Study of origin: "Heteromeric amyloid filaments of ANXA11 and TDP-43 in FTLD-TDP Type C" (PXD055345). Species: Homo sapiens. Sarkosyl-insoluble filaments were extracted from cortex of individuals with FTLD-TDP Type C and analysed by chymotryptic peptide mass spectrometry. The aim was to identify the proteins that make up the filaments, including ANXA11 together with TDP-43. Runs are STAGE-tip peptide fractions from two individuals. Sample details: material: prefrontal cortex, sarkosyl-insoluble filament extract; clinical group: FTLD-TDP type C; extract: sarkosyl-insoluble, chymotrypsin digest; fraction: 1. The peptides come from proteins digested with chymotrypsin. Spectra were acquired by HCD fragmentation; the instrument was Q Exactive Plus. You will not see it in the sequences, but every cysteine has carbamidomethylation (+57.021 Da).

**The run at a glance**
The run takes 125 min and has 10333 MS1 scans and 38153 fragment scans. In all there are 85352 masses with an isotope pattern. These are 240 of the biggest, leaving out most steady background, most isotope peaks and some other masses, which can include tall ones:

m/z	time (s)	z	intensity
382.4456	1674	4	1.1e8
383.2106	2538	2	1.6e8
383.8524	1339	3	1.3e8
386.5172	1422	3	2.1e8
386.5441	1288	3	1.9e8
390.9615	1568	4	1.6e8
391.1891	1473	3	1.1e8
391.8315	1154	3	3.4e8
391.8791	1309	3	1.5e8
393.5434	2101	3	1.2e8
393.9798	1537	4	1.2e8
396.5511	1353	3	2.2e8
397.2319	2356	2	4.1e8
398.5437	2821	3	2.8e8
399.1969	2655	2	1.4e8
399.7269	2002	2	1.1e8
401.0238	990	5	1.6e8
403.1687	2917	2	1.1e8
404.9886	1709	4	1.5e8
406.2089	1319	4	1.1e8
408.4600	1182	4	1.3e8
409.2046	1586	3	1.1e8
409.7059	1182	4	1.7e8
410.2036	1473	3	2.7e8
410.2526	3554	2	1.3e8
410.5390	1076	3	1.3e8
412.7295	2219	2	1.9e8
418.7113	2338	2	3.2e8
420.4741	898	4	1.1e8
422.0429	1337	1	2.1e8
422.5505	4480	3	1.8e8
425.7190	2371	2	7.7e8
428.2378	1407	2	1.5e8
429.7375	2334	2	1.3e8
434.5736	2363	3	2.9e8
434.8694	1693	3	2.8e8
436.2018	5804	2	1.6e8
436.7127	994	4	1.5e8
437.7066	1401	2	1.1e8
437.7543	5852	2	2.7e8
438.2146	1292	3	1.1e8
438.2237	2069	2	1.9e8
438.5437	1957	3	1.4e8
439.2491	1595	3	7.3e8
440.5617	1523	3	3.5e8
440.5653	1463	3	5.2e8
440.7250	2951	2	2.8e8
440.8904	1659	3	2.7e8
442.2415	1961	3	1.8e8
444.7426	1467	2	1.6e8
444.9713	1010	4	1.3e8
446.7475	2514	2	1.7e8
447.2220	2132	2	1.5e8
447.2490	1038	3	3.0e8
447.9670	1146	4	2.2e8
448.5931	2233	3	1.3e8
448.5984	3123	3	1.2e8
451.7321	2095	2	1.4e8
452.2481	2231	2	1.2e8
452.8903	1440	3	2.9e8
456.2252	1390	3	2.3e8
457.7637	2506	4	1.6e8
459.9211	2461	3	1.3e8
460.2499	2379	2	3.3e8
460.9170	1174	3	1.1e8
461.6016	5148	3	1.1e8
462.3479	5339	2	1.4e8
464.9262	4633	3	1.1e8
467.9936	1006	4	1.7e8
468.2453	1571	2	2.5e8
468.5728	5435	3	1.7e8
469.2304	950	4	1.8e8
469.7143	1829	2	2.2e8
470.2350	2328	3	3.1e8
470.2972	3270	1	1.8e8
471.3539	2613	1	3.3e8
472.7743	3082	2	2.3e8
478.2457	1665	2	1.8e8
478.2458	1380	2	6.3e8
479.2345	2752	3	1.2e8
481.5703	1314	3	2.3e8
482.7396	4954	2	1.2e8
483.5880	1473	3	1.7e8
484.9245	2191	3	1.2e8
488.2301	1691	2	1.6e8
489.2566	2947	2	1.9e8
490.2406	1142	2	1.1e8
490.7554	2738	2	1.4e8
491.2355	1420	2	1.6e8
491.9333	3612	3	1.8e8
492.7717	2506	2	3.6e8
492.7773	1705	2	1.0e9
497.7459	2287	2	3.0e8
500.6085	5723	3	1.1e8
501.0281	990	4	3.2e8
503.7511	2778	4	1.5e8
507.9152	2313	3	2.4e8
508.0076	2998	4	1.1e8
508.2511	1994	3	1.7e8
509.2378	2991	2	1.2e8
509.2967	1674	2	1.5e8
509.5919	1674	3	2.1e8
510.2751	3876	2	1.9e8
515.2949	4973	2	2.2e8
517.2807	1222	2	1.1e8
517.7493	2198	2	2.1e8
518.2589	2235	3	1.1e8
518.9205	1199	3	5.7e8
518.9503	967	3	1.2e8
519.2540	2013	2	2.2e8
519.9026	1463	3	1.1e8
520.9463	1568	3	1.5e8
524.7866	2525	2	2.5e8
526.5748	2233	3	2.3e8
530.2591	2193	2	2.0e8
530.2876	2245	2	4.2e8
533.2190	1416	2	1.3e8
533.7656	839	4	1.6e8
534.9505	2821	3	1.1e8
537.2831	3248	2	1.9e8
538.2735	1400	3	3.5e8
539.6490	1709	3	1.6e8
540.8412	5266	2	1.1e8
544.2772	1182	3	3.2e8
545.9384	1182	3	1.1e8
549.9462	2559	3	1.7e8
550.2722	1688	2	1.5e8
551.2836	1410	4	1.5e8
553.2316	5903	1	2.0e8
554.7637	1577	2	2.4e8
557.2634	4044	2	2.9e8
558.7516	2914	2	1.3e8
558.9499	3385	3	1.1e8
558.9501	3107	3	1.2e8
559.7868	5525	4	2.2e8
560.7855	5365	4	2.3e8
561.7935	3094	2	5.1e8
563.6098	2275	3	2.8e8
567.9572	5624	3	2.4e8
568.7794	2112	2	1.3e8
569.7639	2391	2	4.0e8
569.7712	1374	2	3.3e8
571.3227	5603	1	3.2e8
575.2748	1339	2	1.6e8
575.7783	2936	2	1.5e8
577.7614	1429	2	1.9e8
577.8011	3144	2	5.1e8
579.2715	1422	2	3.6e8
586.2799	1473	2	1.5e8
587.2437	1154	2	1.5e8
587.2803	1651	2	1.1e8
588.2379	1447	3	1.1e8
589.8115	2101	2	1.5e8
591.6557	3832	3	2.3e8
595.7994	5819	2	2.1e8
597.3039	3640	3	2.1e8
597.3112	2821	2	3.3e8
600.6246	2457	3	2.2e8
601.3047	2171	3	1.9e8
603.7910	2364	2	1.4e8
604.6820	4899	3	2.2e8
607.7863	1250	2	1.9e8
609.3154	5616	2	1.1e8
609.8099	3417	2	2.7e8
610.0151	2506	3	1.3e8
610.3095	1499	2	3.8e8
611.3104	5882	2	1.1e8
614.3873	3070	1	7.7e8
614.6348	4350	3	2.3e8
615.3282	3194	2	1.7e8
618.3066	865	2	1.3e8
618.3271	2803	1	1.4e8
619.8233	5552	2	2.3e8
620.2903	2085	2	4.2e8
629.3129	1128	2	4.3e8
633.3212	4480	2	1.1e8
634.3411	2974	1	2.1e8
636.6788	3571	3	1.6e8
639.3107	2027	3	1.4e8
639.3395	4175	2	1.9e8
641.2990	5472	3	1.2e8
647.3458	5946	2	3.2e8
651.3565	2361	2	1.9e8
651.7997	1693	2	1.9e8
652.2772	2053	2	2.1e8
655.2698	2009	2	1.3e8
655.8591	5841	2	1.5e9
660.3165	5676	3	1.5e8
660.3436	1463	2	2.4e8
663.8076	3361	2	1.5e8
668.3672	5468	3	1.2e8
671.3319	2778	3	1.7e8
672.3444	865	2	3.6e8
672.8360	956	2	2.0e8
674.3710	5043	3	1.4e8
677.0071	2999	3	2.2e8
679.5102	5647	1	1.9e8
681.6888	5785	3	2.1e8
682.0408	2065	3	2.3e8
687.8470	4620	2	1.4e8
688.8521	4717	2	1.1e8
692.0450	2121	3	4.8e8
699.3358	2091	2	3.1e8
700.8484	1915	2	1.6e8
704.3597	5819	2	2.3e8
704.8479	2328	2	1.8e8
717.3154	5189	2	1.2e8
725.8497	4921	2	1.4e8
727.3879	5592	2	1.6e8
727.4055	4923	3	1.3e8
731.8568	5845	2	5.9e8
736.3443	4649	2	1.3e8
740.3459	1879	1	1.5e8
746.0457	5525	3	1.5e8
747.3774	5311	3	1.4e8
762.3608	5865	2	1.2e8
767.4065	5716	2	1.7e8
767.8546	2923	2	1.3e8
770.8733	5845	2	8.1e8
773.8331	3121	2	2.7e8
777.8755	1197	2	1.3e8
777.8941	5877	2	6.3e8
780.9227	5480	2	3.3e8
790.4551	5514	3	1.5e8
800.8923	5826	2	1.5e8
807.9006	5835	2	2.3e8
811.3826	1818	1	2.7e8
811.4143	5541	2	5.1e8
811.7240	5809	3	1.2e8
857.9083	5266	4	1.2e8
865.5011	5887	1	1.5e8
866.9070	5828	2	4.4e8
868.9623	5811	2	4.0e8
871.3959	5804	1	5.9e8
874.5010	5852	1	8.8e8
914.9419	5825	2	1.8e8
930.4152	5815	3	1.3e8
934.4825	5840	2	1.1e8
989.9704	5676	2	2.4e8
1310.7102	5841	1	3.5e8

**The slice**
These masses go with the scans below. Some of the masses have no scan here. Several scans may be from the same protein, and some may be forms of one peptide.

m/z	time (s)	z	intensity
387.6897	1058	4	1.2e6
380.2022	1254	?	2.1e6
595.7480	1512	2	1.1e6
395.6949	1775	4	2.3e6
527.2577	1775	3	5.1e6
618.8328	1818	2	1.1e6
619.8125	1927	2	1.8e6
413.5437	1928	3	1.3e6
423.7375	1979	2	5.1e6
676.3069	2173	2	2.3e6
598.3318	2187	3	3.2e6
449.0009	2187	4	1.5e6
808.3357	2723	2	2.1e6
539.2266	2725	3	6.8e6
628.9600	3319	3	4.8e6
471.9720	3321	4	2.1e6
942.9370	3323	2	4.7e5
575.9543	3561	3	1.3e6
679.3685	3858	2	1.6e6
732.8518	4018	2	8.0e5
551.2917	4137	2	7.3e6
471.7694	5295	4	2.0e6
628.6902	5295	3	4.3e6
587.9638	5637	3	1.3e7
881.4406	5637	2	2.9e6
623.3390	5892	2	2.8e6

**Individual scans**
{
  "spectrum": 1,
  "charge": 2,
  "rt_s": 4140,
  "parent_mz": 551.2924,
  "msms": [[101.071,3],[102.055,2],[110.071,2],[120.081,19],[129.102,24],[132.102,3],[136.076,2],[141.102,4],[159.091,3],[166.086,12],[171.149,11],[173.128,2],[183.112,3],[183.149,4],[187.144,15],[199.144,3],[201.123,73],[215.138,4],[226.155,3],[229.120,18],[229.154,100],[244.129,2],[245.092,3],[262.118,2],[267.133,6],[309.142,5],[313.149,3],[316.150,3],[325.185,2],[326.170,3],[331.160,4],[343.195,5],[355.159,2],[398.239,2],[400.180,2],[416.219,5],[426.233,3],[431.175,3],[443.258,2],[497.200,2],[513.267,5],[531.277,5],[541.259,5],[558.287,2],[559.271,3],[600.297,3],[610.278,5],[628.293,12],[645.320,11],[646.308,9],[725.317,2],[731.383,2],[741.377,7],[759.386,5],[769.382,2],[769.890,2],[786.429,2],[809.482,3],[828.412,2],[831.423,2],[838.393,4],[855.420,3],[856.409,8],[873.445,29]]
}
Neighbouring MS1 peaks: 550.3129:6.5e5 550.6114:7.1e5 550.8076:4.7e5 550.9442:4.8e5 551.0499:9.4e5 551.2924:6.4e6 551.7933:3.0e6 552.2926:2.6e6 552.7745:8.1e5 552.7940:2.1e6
Fragment annotation: 132.102 y1 +L; 229.154 y2 +P; 343.195 y3 +N; 786.429 y7; 229.120 b2 +DL; 316.150 b3 +S; 431.175 b4 +D; 559.271 b5 +K; 646.308 b6 +S; 759.386 b7 +I; 873.445 b8 +N; 325.185 y3-H2O; 326.170 y3-NH3; 541.259 b5-H2O; 628.293 b6-H2O; 741.377 b7-H2O; 855.420 b8-H2O; 856.409 b8-NH3; 201.123 a2; 531.277 a5; 244.129 int DK; 313.149 int SDK-H2O; 331.160 int SDK; 443.258 int KSIN
Hits:
1. DLSDKSINPL | 99%

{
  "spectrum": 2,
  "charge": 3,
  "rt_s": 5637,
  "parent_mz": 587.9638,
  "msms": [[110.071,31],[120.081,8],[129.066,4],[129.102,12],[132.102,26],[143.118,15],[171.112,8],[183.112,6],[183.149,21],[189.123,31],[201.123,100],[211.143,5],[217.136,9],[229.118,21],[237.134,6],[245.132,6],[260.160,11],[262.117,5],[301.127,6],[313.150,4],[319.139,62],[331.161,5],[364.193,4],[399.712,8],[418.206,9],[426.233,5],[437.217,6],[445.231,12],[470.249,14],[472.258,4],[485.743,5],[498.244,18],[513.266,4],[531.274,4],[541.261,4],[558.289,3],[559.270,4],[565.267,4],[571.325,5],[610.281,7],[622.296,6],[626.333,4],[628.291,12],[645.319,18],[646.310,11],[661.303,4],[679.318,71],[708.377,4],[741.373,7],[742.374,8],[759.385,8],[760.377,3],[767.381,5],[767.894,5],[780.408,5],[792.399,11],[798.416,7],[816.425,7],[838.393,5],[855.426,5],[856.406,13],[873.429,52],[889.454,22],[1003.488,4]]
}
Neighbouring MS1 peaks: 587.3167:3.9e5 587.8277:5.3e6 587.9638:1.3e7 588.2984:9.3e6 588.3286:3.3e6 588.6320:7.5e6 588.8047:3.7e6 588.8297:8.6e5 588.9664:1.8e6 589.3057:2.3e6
Compared with scan 1, the neutral mass is about 660.30 Da heavier. Recurring here: that scan's b2, b5, b7 and b8. Shifted by that mass: that scan's y1 to 792.399 (y7 here), y2 to 889.454 (y8 here), y3 to 1003.488 (y9 here).
Fragment annotation: 319.139 y2 +HY; 418.206 y3 +V; 622.296 y5 +GF; 679.318 y6 +G; 792.399 y7 +L; 889.454 y8 +P; 445.231 y8^2; 1003.488 y9 +N; 767.381 y14^2; 229.118 b2 +DL; 559.270 b5 +SDK; 759.385 b7 +SI; 873.429 b8 +N; 437.217 b8^2; 485.743 b9^2 +P; 301.127 y2-H2O; 541.261 b5-H2O; 628.291 b6-H2O; 741.373 b7-H2O; 856.406 b8-NH3; 201.123 a2; 531.274 a5; 143.118 int LG-CO; 171.112 int LG; 183.149 int PL-CO; 211.143 int PL; 237.134 int VH; 262.117 int GGF; 313.150 int SDK-H2O; 331.161 int SDK; 571.325 int PLGGFV; 110.071 immonium H; 120.081 immonium F
Hits:
1. DLSDKSINPLGGFVHY | 99%

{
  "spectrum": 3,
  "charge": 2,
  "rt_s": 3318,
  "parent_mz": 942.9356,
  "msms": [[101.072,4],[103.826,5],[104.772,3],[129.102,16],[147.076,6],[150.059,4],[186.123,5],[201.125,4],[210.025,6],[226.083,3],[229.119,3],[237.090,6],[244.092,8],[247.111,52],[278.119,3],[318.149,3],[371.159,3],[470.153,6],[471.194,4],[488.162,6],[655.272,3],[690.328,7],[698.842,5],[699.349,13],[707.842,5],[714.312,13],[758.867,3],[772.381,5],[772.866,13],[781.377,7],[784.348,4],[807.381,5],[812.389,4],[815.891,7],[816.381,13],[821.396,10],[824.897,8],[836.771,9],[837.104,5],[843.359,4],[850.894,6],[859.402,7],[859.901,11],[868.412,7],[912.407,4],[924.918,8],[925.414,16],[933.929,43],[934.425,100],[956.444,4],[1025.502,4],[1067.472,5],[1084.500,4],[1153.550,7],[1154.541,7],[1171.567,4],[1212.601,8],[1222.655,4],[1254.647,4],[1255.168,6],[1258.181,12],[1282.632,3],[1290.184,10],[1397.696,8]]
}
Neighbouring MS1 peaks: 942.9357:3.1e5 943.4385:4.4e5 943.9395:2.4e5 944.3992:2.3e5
Fragment annotation: 150.059 y1 +M; 237.090 y2 +S; 471.194 y4 +FS; 714.312 y6 +KD; 843.359 y7 +E; 956.444 y8 +L; 1084.500 y9 +Q; 1212.601 y10 +K; 1397.696 y12 +GK; 699.349 y12^2; 821.396 y14^2 +ED; 244.092 b2 +QD; 488.162 b4 +ED; 1171.567 b10; 707.842 b12^2 +KD; 781.377 b13^2 +F; 824.897 b14^2 +S; 868.412 b15^2 +S; 1067.472 y9-NH3; 812.389 y14-H2O^2; 226.083 b2-H2O; 470.153 b4-H2O; 655.272 b6-H2O; 784.348 b7-NH3; 912.407 b8-NH3; 1025.502 b9-NH3; 1153.550 b10-H2O; 1154.541 b10-NH3; 1282.632 b11-NH3; 698.842 b12-H2O^2; 772.381 b13-H2O^2; 772.866 b13-NH3^2; 815.891 b14-H2O^2; 816.381 b14-NH3^2; 859.402 b15-H2O^2; 859.901 b15-NH3^2; 101.072 a1; 933.929 precursor-H2O^2; 934.425 precursor-NH3^2; 186.123 int GK
Hits:
1. QDEDGKKQLEKDFSSM | 99%

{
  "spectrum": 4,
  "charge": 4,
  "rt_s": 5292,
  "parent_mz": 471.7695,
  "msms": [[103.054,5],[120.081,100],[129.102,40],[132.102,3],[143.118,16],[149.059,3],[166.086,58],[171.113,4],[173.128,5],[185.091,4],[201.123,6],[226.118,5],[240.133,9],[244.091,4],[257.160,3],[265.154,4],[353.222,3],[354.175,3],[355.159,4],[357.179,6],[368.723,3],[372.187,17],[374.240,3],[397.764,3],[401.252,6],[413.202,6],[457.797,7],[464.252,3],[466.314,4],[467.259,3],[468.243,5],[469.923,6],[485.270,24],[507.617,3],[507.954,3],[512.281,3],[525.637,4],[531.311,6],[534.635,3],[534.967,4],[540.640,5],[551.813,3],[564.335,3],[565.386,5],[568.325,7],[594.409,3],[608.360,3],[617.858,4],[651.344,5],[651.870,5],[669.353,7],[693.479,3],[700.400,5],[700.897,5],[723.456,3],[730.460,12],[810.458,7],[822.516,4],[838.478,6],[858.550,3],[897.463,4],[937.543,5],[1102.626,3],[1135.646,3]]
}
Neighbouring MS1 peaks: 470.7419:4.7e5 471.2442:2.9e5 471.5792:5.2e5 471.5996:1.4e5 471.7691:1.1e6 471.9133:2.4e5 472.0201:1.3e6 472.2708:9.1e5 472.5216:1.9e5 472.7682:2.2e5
Fragment annotation: 166.086 y1 +F; 265.154 y2 +V; 730.460 y6; 858.550 y7 +K; 1102.626 y9 +DE; 551.813 y9^2; 608.360 y10^2 +L; 651.870 y11^2 +S; 700.400 y12^2 +P; 257.160 b2 +KQ; 372.187 b3 +D; 485.270 b4 +L; 669.353 b6 +PS; 897.463 b8 +LD; 469.923 b12^3; 507.617 b13^3 +I; 810.458 b14^2 +V; 540.640 b14^3; 240.133 b2-NH3; 120.081 b2-H2O^2; 354.175 b3-H2O; 355.159 b3-NH3; 468.243 b4-NH3; 651.344 b6-H2O; 173.128 int SL-CO; 185.091 int PS; 201.123 int SL; 244.091 int QD; 413.202 int DLPS; 466.314 int PRIV; 507.954 b13^3 isotope; 700.897 y12^2 isotope
Hits:
1. KQDLPSLDEKPRIVVF | 99%

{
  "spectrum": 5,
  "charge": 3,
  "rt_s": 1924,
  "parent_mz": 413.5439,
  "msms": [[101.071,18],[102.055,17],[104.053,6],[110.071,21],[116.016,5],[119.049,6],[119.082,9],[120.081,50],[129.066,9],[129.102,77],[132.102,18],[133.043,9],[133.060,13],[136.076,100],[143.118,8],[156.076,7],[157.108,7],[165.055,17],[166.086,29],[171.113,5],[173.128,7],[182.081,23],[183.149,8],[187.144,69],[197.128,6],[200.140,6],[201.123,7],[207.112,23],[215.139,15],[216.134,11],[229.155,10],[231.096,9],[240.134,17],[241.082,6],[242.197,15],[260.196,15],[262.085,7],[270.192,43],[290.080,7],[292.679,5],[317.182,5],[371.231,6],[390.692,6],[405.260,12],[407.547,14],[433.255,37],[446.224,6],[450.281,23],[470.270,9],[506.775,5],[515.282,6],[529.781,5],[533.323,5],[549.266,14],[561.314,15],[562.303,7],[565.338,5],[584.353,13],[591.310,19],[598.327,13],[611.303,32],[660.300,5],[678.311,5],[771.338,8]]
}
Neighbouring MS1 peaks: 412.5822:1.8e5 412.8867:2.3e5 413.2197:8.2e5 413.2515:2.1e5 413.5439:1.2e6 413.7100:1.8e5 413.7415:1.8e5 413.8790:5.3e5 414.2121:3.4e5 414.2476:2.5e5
Fragment annotation: 132.102 y1 +L; 260.196 y2 +K; 549.266 y4 +CE; 678.311 y5 +E; 270.192 b2 +RL; 433.255 b3 +Y; 561.314 b4 +Q; 371.231 y3-H2O; 660.300 y5-H2O; 242.197 a2; 405.260 a3; 101.071 immonium Q; 102.055 immonium E; 133.043 immonium C(cam); 136.076 immonium Y
Hits:
1. RLYQECEKL | 99%

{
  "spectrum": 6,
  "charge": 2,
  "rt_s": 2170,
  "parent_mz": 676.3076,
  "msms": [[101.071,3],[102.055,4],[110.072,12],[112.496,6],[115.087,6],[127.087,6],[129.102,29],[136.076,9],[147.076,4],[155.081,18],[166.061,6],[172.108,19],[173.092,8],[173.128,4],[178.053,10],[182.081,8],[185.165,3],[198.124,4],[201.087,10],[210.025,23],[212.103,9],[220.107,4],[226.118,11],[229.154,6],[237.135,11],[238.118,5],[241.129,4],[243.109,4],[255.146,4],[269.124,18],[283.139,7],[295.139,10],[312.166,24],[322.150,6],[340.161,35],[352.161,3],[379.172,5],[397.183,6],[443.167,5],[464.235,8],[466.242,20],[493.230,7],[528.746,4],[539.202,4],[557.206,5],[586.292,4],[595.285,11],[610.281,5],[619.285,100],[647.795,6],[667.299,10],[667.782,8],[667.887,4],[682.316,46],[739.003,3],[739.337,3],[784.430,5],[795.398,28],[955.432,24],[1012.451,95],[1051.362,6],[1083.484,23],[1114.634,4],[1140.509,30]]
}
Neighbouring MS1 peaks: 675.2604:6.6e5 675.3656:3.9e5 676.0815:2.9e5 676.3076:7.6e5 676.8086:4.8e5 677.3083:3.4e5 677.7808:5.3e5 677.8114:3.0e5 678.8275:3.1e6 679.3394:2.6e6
Fragment annotation: 182.081 y1 +Y; 466.242 y4 +GRA; 595.285 y5 +E; 682.316 y6 +S; 795.398 y7 +I; 955.432 y8 +C; 1012.451 y9 +G; 1083.484 y10 +A; 1140.509 y11 +G; 619.285 y12^2 +P; 647.795 y13^2 +G; 212.103 b3 +GGP; 269.124 b4 +G; 340.161 b5 +A; 397.183 b6 +G; 610.281 y12-H2O^2; 322.150 b5-H2O; 379.172 b6-H2O; 539.202 b7-H2O; 241.129 a4; 312.166 a5; 667.299 precursor-H2O^2; 127.087 int GP-CO; 155.081 int GP; 226.118 int PGA; 283.139 int GPGA; 443.167 int PGAGC; 102.055 immonium E; 136.076 immonium Y
Hits:
1. GGPGAGCISEGRAY | 99%

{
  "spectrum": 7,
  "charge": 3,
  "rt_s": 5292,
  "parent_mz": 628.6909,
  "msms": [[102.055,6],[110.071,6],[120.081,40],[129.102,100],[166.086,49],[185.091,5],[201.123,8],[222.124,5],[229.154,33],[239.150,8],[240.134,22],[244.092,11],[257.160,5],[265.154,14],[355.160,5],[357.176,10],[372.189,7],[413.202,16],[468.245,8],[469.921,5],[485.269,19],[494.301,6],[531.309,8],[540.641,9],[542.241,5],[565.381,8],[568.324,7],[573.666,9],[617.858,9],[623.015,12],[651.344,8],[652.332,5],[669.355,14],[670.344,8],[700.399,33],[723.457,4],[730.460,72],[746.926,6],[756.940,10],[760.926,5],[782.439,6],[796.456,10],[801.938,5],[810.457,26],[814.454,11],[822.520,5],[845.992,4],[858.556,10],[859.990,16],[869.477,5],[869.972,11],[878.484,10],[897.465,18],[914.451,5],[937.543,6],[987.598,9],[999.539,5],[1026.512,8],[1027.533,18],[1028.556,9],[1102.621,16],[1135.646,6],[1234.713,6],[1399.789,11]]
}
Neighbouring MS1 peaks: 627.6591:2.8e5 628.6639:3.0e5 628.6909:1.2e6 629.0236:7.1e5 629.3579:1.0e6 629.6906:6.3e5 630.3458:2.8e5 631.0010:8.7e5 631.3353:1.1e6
Same neutral mass as scan 4, in a different charge state and at about the same time. Shared peaks include scan 4's b8, b14^2, y1, y2, y6, y7, y9 and y12^2.
Fragment annotation: 166.086 y1 +F; 265.154 y2 +V; 730.460 y6; 858.556 y7 +K; 987.598 y8 +E; 494.301 y8^2; 1102.621 y9 +D; 1399.789 y12 +PSL; 700.399 y12^2; 756.940 y13^2 +L; 814.454 y14^2 +D; 878.484 y15^2 +Q; 257.160 b2 +KQ; 372.189 b3 +D; 485.269 b4 +L; 669.355 b6 +PS; 782.439 b7 +L; 897.465 b8 +D; 1026.512 b9 +E; 760.926 b13^2; 810.457 b14^2 +V; 859.990 b15^2 +V; 869.477 y15-H2O^2; 869.972 y15-NH3^2; 239.150 b2-H2O; 240.134 b2-NH3; 120.081 b2-H2O^2; 355.160 b3-NH3; 468.245 b4-NH3; 651.344 b6-H2O; 652.332 b6-NH3; 801.938 b14-NH3^2; 623.015 precursor-NH3^3; 185.091 int PS; 201.123 int SL; 244.092 int QD; 357.176 int QDL; 413.202 int DLPS; 542.241 int PSLDE; 565.381 int PRIVV; 670.344 int PSLDEK; 102.055 immonium E
Hits:
1. KQDLPSLDEKPRIVVF | 99%

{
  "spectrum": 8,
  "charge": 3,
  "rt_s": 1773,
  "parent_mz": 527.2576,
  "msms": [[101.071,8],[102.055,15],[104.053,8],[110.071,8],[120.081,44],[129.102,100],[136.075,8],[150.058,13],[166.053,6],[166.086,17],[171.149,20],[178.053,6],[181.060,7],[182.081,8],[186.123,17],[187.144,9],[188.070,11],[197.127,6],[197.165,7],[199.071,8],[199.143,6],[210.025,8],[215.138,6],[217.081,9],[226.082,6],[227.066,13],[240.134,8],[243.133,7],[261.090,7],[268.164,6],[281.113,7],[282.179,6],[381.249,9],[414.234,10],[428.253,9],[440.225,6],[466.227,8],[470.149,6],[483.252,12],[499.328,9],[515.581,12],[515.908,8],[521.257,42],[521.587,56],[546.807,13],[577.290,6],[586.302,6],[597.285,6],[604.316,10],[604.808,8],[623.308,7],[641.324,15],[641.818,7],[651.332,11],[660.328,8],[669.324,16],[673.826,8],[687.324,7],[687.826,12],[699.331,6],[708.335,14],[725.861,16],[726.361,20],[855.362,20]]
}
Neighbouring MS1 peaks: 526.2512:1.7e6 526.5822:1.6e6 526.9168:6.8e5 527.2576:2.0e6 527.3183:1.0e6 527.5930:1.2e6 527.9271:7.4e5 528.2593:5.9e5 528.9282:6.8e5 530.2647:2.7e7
Against scan 3, this peptide measures about 305.11 Da lighter. Shifted by that mass, divided by the ion's charge: scan 3's y4 to 166.086 (y1 here), y8 to 651.332 (y5 here), y12^2 to 546.807 (y9^2 here).
Fragment annotation: 166.086 y1 +F; 281.113 y2 +D; 651.332 y5 +LEK; 546.807 y9^2; 604.316 y10^2 +D; 726.361 y12^2 +DE; 660.328 y11-NH3^2; 226.082 b2-H2O; 227.066 b2-NH3; 470.149 b4-H2O; 641.324 b11-H2O^2; 641.818 b11-NH3^2; 699.331 b12-NH3^2; 101.071 a1; 521.257 precursor-H2O^3; 521.587 precursor-NH3^3; 102.055 immonium E; 120.081 immonium F
Hits:
1. QDEDGKKQLEKDF | 99%

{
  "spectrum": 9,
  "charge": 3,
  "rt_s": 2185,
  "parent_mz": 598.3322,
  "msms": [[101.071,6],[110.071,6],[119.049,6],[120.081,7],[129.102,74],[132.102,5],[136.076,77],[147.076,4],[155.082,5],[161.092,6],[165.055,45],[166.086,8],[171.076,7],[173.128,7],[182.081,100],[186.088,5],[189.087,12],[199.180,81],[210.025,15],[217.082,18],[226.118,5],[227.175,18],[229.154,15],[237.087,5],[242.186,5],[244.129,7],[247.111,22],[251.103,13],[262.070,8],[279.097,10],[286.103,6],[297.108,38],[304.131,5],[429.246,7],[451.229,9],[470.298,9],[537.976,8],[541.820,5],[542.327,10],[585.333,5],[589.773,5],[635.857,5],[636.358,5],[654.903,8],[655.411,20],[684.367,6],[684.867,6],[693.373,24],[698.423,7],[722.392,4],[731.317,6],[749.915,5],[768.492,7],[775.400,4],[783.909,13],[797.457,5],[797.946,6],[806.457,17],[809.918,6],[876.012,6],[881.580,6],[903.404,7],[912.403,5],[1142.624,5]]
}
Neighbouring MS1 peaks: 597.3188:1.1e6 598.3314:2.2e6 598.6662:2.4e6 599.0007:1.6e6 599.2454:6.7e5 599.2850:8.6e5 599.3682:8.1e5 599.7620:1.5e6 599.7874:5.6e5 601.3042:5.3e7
Fragment annotation: 182.081 y1 +Y; 297.108 y2 +D; 912.403 y8; 783.909 y14^2; 227.175 b2 +LI; 470.298 b4 +KD; 655.411 b6 +GK; 768.492 b7 +L; 881.580 b8 +I; 654.903 b12^2; 698.423 b13^2 +S; 806.457 b15^2 +TD; 279.097 y2-H2O; 775.400 y14-NH3^2; 797.457 b15-H2O^2; 797.946 b15-NH3^2; 199.180 a2; 161.092 int ST-CO; 171.076 int ST-H2O; 186.088 int NA; 189.087 int ST; 217.082 int TD; 242.186 int IK; 244.129 int KD; 429.246 int KDGK; 136.076 immonium Y
Hits:
1. LIKDGKLIKNNASTDY | 99%

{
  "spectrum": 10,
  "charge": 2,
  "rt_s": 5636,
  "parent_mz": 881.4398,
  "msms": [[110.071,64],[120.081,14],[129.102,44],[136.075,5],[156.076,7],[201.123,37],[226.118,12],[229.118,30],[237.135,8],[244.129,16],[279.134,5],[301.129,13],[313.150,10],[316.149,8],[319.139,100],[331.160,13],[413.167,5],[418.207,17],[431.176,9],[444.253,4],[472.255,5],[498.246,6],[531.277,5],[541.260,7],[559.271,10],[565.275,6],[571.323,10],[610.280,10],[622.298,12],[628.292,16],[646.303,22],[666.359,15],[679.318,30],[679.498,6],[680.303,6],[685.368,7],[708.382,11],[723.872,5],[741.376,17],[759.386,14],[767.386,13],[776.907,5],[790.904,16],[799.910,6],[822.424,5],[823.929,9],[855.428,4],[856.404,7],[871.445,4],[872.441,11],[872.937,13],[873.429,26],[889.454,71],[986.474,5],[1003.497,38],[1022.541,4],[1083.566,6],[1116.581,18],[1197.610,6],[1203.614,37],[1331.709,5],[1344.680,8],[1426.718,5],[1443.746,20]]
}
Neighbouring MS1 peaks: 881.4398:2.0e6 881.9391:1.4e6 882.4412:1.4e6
The same neutral mass as scan 2, in a different charge state and at about the same time. The peaks in common include that scan's b8, y2, y3, y5, y6, y8, y9 and y14^2.
Fragment annotation: 319.139 y2 +HY; 418.207 y3 +V; 565.275 y4 +F; 622.298 y5 +G; 679.318 y6 +G; 889.454 y8 +PL; 1003.497 y9 +N; 1116.581 y10 +I; 1203.614 y11 +S; 1331.709 y12 +K; 666.359 y12^2; 723.872 y13^2 +D; 767.386 y14^2 +S; 823.929 y15^2 +L; 229.118 b2 +DL; 316.149 b3 +S; 431.176 b4 +D; 559.271 b5 +K; 646.303 b6 +S; 759.386 b7 +I; 873.429 b8 +N; 1083.566 b10 +PL; 1197.610 b12 +GG; 1344.680 b13 +F; 1443.746 b14 +V; 790.904 b15^2 +H; 301.129 y2-H2O; 986.474 y9-NH3; 413.167 b4-H2O; 541.260 b5-H2O; 628.292 b6-H2O; 741.376 b7-H2O; 856.404 b8-NH3; 1426.718 b14-NH3; 201.123 a2; 531.277 a5; 872.441 precursor-H2O^2; 872.937 precursor-NH3^2; 237.135 int VH; 244.129 int DK; 313.150 int SDK-H2O; 331.160 int SDK; 472.255 int PLGGF; 571.323 int PLGGFV; 110.071 immonium H; 120.081 immonium F; 136.075 immonium Y
Hits:
1. DLSDKSINPLGGFVHY | 99%

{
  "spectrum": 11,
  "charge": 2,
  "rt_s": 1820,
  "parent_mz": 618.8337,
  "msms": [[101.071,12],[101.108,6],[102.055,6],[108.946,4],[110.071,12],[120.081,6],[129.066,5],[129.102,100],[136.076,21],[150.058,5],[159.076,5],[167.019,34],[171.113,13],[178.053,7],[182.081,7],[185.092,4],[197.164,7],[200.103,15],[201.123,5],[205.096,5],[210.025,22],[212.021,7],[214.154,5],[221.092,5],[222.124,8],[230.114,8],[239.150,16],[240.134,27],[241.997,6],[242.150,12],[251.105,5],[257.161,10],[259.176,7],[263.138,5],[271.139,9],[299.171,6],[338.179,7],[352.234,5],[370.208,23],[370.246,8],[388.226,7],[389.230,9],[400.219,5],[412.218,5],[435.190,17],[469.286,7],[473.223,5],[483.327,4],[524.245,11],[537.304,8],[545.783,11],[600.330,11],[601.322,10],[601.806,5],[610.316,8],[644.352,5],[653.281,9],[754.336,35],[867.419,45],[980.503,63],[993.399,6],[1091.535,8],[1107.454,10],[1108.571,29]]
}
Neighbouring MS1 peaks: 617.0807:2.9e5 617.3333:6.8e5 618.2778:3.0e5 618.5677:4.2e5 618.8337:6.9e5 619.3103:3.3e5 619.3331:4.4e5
Fragment annotation: 182.081 y1 +Y; 338.179 y2 +R; 524.245 y4 +GE; 653.281 y5 +E; 754.336 y6 +T; 867.419 y7 +L; 980.503 y8 +I; 1108.571 y9 +Q; 257.161 b2 +KQ; 370.246 b3 +I; 483.327 b4 +L; 1091.535 y9-NH3; 545.783 y9-H2O^2; 239.150 b2-H2O; 240.134 b2-NH3; 352.234 b3-H2O; 101.108 a1; 610.316 precursor-NH3^2; 214.154 int QI-CO; 242.150 int QI; 101.071 immonium Q; 102.055 immonium E; 136.076 immonium Y
Hits:
1. KQILTEGERY | 99%

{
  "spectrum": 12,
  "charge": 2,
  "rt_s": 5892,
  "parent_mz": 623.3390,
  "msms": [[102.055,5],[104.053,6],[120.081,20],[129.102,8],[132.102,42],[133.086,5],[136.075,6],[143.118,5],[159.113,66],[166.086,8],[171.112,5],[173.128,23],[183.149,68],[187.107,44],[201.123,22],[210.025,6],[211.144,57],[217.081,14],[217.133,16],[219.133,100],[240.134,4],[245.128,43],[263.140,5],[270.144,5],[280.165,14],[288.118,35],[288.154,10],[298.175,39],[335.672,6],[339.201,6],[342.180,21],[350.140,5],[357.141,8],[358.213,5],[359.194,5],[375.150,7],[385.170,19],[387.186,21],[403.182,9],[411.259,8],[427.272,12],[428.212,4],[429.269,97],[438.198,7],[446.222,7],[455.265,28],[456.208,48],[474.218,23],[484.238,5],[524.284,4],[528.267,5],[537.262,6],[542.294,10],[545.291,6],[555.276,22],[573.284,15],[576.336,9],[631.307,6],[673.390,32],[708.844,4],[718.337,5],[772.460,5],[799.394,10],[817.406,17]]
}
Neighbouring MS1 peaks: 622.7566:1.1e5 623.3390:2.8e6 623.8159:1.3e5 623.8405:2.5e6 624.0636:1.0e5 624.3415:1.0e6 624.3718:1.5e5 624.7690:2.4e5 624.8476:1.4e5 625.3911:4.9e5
Fragment annotation: 132.102 y1 +L; 219.133 y2 +S; 429.269 y4 +PI; 576.336 y5 +F; 673.390 y6 +P; 772.460 y7 +V; 187.107 b2 +SV; 288.154 b3 +T; 403.182 b4 +D; 474.218 b5 +A; 573.284 b6 +V; 817.406 b8 +PF; 201.123 y2-H2O; 411.259 y4-H2O; 270.144 b3-H2O; 385.170 b4-H2O; 456.208 b5-H2O; 555.276 b6-H2O; 799.394 b8-H2O; 159.113 a2; 446.222 a5; 545.291 a6; 143.118 int AV-CO; 171.112 int AV; 183.149 int PI-CO; 211.144 int PI; 217.081 int TD; 217.133 int PF-CO; 245.128 int PF; 280.165 int PIS-H2O; 288.118 int TDA; 298.175 int PIS; 342.180 int PFP; 358.213 int FPI; 387.186 int VTDA; 455.265 int PFPI; 542.294 int PFPIS; 120.081 immonium F
Hits:
1. SVTDAVPFPISL | 99%

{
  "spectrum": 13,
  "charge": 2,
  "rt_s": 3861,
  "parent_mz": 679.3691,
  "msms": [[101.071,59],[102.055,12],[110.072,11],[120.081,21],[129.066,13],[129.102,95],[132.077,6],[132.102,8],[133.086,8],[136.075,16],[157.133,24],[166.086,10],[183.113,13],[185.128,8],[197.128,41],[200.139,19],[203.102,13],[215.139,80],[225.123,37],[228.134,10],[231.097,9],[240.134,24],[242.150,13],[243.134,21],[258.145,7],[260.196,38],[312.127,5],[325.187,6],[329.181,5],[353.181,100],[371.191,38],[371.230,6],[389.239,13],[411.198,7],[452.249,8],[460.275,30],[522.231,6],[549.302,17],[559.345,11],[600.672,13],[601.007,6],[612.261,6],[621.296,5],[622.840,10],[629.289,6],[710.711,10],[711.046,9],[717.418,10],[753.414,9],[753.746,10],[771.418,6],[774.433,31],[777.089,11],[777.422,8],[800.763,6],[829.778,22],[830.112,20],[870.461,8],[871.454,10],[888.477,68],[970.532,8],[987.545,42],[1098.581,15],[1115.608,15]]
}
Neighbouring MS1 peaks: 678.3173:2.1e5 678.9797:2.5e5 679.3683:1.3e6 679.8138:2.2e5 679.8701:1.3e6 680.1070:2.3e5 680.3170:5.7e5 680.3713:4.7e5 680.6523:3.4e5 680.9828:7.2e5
Fragment annotation: 132.102 y1 +L; 260.196 y2 +K; 389.239 y3 +E; 460.275 y4 +A; 559.345 y5 +V; 717.418 y7 +GT; 774.433 y8 +G; 888.477 y9 +N; 987.545 y10 +V; 1115.608 y11 +Q; 243.134 b2 +EI; 371.191 b3 +Q; 371.230 y3-H2O; 870.461 y9-H2O; 871.454 y9-NH3; 1098.581 y11-NH3; 549.302 y11-H2O^2; 225.123 b2-H2O; 353.181 b3-H2O; 452.249 b4-H2O; 102.055 a1; 215.139 a2; 200.139 int QV-CO; 228.134 int QV; 240.134 int EK-H2O; 242.150 int IQ; 258.145 int EK; 329.181 int AEK; 101.071 immonium Q
Hits:
1. EIQVNGGTVAEKL | 99%

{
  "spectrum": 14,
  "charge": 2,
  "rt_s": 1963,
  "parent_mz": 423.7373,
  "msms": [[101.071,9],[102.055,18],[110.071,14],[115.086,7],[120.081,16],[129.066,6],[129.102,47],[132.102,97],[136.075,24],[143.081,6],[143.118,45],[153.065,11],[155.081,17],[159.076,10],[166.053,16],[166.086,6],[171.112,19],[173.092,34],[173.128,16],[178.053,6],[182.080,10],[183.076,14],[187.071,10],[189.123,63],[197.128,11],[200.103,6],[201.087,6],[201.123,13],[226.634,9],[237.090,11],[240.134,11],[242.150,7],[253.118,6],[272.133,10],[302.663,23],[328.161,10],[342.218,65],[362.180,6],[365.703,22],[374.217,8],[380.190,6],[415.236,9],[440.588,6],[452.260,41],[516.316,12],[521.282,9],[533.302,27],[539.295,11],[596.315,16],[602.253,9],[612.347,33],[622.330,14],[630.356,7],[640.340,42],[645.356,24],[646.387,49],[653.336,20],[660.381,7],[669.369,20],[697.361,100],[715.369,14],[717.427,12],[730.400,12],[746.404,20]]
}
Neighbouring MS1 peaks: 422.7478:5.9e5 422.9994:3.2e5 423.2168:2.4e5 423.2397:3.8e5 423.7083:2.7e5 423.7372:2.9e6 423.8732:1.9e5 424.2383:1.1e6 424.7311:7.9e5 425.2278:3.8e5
Fragment annotation: 132.102 y1 +L; 189.123 y2 +G; 533.302 y5 +RST; 646.387 y6 +L; 717.427 y7 +A; 201.087 b2 +EA; 715.369 b7; 171.112 y2-H2O; 183.076 b2-H2O; 452.260 b4-H2O; 226.634 b4-H2O^2; 539.295 b5-H2O; 640.340 b6-H2O; 697.361 b7-H2O; 102.055 a1; 173.092 a2; 159.076 int TG
Hits:
1. EALRSTGL | 99%

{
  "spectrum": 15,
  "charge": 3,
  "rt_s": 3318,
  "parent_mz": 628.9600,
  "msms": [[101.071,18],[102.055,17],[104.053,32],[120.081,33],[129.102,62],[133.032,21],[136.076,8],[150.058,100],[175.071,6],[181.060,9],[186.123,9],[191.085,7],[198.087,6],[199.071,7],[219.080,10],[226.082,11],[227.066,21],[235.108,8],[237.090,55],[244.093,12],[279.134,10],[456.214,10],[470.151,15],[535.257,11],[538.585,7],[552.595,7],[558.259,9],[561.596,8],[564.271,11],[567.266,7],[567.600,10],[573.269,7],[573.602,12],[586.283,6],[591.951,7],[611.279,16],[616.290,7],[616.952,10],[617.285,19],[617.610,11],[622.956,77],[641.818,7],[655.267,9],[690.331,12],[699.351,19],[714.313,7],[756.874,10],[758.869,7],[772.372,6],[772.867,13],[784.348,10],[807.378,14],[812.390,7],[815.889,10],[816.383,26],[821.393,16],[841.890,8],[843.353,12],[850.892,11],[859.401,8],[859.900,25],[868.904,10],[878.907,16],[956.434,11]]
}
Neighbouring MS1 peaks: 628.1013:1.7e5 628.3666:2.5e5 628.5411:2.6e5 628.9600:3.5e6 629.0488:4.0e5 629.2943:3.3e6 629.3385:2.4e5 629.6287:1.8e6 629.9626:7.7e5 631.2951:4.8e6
Same neutral mass as scan 3, in a different charge state and at about the same time. Recurring here: that scan's b2, y1, y2, y6, y7, y8 and y14^2.
Fragment annotation: 150.058 y1 +M; 237.090 y2 +S; 714.313 y6; 843.353 y7 +E; 956.434 y8 +L; 756.874 y13^2; 821.393 y14^2 +E; 878.907 y15^2 +D; 244.093 b2 +QD; 586.283 b10^2; 219.080 y2-H2O; 812.390 y14-H2O^2; 226.082 b2-H2O; 227.066 b2-NH3; 470.151 b4-H2O; 655.267 b6-H2O; 784.348 b7-NH3; 456.214 b8-H2O^2; 641.818 b11-NH3^2; 772.372 b13-H2O^2; 772.867 b13-NH3^2; 815.889 b14-H2O^2; 816.383 b14-NH3^2; 859.401 b15-H2O^2; 859.900 b15-NH3^2; 101.071 a1; 622.956 precursor-H2O^3; 175.071 int SS; 186.123 int GK; 235.108 int FS; 102.055 immonium E; 104.053 immonium M; 120.081 immonium F
Hits:
1. QDEDGKKQLEKDFSSM | 99%

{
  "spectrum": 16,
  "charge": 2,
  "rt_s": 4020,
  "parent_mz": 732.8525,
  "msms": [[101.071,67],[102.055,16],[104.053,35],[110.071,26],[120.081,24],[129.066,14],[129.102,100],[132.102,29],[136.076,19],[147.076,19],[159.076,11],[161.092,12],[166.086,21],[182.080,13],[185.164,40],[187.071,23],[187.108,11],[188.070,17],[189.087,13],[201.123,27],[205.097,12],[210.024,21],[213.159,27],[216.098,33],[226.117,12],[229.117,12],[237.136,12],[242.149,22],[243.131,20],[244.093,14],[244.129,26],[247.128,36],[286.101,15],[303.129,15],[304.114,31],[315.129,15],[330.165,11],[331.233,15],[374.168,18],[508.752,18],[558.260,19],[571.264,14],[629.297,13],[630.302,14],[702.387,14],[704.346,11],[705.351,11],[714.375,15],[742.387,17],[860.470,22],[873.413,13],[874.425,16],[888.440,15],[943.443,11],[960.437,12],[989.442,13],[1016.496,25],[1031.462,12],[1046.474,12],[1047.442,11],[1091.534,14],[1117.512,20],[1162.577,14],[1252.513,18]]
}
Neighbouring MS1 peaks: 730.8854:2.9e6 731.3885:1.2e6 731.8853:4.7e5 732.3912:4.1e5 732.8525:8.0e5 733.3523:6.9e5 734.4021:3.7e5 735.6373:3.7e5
Fragment annotation: 132.102 y1 +L; 247.128 y2 +D; 1091.534 y10; 1162.577 y11 +A; 303.129 b3 +SSQ; 374.168 b4 +A; 888.440 b9; 1016.496 b10 +Q; 508.752 b10^2; 229.117 y2-H2O; 286.101 b3-NH3; 147.076 a2; 315.129 int GEQ; 101.071 immonium Q; 102.055 immonium E; 104.053 immonium M
Hits:
1. SSQASKLGEQMADL | 99%

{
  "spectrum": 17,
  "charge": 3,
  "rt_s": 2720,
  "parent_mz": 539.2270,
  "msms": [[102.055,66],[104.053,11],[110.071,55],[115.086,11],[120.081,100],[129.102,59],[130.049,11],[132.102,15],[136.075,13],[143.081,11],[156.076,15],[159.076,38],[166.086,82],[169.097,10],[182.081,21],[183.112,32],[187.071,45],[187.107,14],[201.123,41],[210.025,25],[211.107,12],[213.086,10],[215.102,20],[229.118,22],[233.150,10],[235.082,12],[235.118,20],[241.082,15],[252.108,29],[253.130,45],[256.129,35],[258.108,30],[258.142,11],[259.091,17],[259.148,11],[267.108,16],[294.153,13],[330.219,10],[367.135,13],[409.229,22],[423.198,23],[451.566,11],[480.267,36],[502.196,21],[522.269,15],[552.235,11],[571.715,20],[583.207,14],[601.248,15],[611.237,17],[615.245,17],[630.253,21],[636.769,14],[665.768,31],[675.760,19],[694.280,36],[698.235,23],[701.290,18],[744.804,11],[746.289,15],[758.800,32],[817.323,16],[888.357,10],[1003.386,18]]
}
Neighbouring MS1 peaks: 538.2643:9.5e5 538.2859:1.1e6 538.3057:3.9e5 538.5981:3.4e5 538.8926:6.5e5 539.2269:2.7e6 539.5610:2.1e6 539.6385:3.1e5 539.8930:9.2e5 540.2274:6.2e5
Fragment annotation: 166.086 y1 +F; 252.108 b2 +NH; 367.135 b3 +D; 583.207 b5 +SE; 698.235 b6 +D; 611.237 b11^2; 675.760 b12^2 +E; 235.082 b2-NH3; 294.153 int GVH; 423.198 int EGVH; 102.055 immonium E; 110.071 immonium H; 120.081 immonium F
Hits:
1. NHDSEDTEGVHEVF picked at isotope +1 | 99%

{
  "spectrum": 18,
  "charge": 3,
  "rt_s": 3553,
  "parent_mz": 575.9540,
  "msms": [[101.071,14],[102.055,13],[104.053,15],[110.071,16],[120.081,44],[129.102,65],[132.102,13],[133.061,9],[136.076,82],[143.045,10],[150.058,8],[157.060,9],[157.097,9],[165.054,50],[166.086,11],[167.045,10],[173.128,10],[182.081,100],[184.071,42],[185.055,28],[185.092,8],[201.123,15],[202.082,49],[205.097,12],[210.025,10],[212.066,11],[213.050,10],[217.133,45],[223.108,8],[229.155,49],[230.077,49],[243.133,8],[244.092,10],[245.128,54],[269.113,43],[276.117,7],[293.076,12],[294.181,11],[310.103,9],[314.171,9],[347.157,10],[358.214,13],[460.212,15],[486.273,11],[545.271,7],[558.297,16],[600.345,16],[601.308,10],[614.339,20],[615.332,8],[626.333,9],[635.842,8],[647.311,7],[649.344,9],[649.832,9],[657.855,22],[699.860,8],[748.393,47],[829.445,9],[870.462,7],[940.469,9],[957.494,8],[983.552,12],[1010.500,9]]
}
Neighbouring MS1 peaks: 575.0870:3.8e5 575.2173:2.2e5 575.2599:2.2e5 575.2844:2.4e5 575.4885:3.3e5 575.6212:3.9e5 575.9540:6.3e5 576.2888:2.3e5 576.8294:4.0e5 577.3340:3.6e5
Fragment annotation: 182.081 y1 +Y; 269.113 y2 +S; 626.333 y10^2; 699.860 y11^2 +F; 748.393 y12^2 +P; 230.077 b2 +ND; 212.066 b2-H2O; 213.050 b2-NH3; 310.103 b3-NH3; 202.082 a2; 358.214 int PFI; 486.273 int PFIQ; 101.071 immonium Q; 102.055 immonium E; 120.081 immonium F; 136.076 immonium Y
Hits:
1. NDPFIQKEKENLSY picked at isotope +1 | 90%

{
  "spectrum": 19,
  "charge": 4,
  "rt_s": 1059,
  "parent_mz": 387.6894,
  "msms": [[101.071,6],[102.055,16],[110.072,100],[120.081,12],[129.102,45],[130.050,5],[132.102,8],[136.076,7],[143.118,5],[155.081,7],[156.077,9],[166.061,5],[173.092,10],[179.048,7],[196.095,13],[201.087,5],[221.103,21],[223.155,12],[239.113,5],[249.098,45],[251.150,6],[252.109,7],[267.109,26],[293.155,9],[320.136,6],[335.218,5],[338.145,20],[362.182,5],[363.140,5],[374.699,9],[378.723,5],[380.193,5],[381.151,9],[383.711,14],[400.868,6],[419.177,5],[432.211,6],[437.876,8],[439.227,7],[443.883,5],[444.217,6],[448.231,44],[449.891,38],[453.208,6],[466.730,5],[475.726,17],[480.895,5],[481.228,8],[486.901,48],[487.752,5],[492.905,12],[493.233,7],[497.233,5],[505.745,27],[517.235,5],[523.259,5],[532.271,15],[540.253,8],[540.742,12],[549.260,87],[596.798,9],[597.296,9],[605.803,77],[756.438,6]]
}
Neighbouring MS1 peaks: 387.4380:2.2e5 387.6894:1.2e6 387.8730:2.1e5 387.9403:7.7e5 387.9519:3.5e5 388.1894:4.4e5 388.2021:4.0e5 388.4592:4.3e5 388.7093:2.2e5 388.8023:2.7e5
Fragment annotation: 383.711 y5^2; 448.231 y6^2 +E; 505.745 y7^2 +D; 549.260 y8^2 +S; 605.803 y9^2 +I; 449.891 y10^3 +H; 492.905 y11^3 +E; 201.087 b2 +AE; 338.145 b3 +H; 439.227 y6-H2O^2; 497.233 y7-NH3^2; 540.253 y8-H2O^2; 540.742 y8-NH3^2; 596.798 y9-H2O^2; 597.296 y9-NH3^2; 320.136 b3-H2O; 173.092 a2; 223.155 int HI-CO; 239.113 int EH-CO; 249.098 int EH-H2O; 251.150 int HI; 267.109 int EH; 362.182 int EHI-H2O; 380.193 int EHI; 453.208 int HISD; 102.055 immonium E; 110.072 immonium H; 120.081 immonium F
Hits:
1. AEHISDECKRRF | 98%

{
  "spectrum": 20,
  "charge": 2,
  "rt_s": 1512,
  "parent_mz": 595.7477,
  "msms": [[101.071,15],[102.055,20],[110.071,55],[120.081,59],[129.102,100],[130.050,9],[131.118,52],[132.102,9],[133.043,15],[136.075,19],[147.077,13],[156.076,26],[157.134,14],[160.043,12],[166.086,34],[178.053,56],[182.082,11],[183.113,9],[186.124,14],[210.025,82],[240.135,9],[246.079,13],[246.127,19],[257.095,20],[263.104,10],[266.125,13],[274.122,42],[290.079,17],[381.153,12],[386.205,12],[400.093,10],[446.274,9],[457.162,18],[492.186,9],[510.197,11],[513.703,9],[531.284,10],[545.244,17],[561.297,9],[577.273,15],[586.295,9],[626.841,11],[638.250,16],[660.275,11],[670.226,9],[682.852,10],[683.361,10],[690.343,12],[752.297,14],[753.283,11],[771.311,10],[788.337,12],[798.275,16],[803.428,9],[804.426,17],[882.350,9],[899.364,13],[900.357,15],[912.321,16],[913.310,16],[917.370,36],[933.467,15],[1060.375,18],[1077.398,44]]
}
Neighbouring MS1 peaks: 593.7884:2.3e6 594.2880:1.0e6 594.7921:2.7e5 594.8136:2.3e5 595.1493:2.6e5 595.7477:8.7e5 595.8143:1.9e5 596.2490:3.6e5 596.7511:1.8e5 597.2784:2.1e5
Fragment annotation: 166.086 y1 +F; 545.244 y4 +HQN; 660.275 y5 +D; 788.337 y6 +Q; 917.370 y7 +E; 1077.398 y8 +C; 274.122 b2 +IC; 263.104 y2-NH3; 771.311 y6-NH3; 899.364 y7-H2O; 900.357 y7-NH3; 1060.375 y8-NH3; 246.127 a2; 381.153 int QDH; 510.197 int EQDH; 101.071 immonium Q; 102.055 immonium E; 110.071 immonium H; 120.081 immonium F; 133.043 immonium C(cam)
Hits:
1. ICEQDHQNF | 99%

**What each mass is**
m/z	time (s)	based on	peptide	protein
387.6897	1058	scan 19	AEHISDECKRRF	RPL3
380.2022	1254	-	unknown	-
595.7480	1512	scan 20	ICEQDHQNF	HSPH1
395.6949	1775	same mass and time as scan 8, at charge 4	QDEDGKKQLEKDF	RPL3
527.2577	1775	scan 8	QDEDGKKQLEKDF	RPL3
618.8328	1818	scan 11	KQILTEGERY	RFT1
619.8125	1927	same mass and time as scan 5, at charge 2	RLYQECEKL	HSPH1 (or a close relative)
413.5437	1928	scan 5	RLYQECEKL	HSPH1 (or a close relative)
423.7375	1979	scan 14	EALRSTGL	FN3K
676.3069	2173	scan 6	GGPGAGCISEGRAY	FN3K
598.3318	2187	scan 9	LIKDGKLIKNNASTDY	RPL3
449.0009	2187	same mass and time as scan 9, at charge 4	LIKDGKLIKNNASTDY	RPL3
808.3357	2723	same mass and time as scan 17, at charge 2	NHDSEDTEGVHEVF picked at isotope +1	HSPH1
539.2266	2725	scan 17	NHDSEDTEGVHEVF picked at isotope +1	HSPH1
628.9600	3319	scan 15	QDEDGKKQLEKDFSSM	RPL3
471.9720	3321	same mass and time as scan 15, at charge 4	QDEDGKKQLEKDFSSM	RPL3
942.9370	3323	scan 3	QDEDGKKQLEKDFSSM	RPL3
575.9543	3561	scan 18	NDPFIQKEKENLSY picked at isotope +1	HSPH1
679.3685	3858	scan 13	EIQVNGGTVAEKL	RPL3
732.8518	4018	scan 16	SSQASKLGEQMADL	FN3K
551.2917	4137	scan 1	DLSDKSINPL	RPL3
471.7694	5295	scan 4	KQDLPSLDEKPRIVVF	HSPH1
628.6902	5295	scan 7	KQDLPSLDEKPRIVVF	HSPH1
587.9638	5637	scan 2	DLSDKSINPLGGFVHY	RPL3
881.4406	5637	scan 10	DLSDKSINPLGGFVHY	RPL3
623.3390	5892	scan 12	SVTDAVPFPISL	HSPH1

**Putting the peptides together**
- Scans 1, 2, 3, 8, 9, 10, 13, 15 and 19: 7 peptides of Large ribosomal subunit protein uL3 (RPL3, P39023). These scans cover residues 107-118, 138-153, 182-194 and 292-323 of its 403 residues.
- Scans 4, 5, 7, 12, 17, 18 and 20: 6 peptides of Heat shock protein 105 kDa (HSPH1, Q92598). These scans cover residues 76-89, 185-200, 265-273, 393-404, 407-420 and 657-665 of its 858 residues. 1 of the peptides could also come from a close relative.
- Scans 6, 14 and 16: 3 peptides of Fructosamine-3-kinase (FN3K, Q9H479). These scans cover residues 18-31, 60-67 and 97-110 of its 309 residues.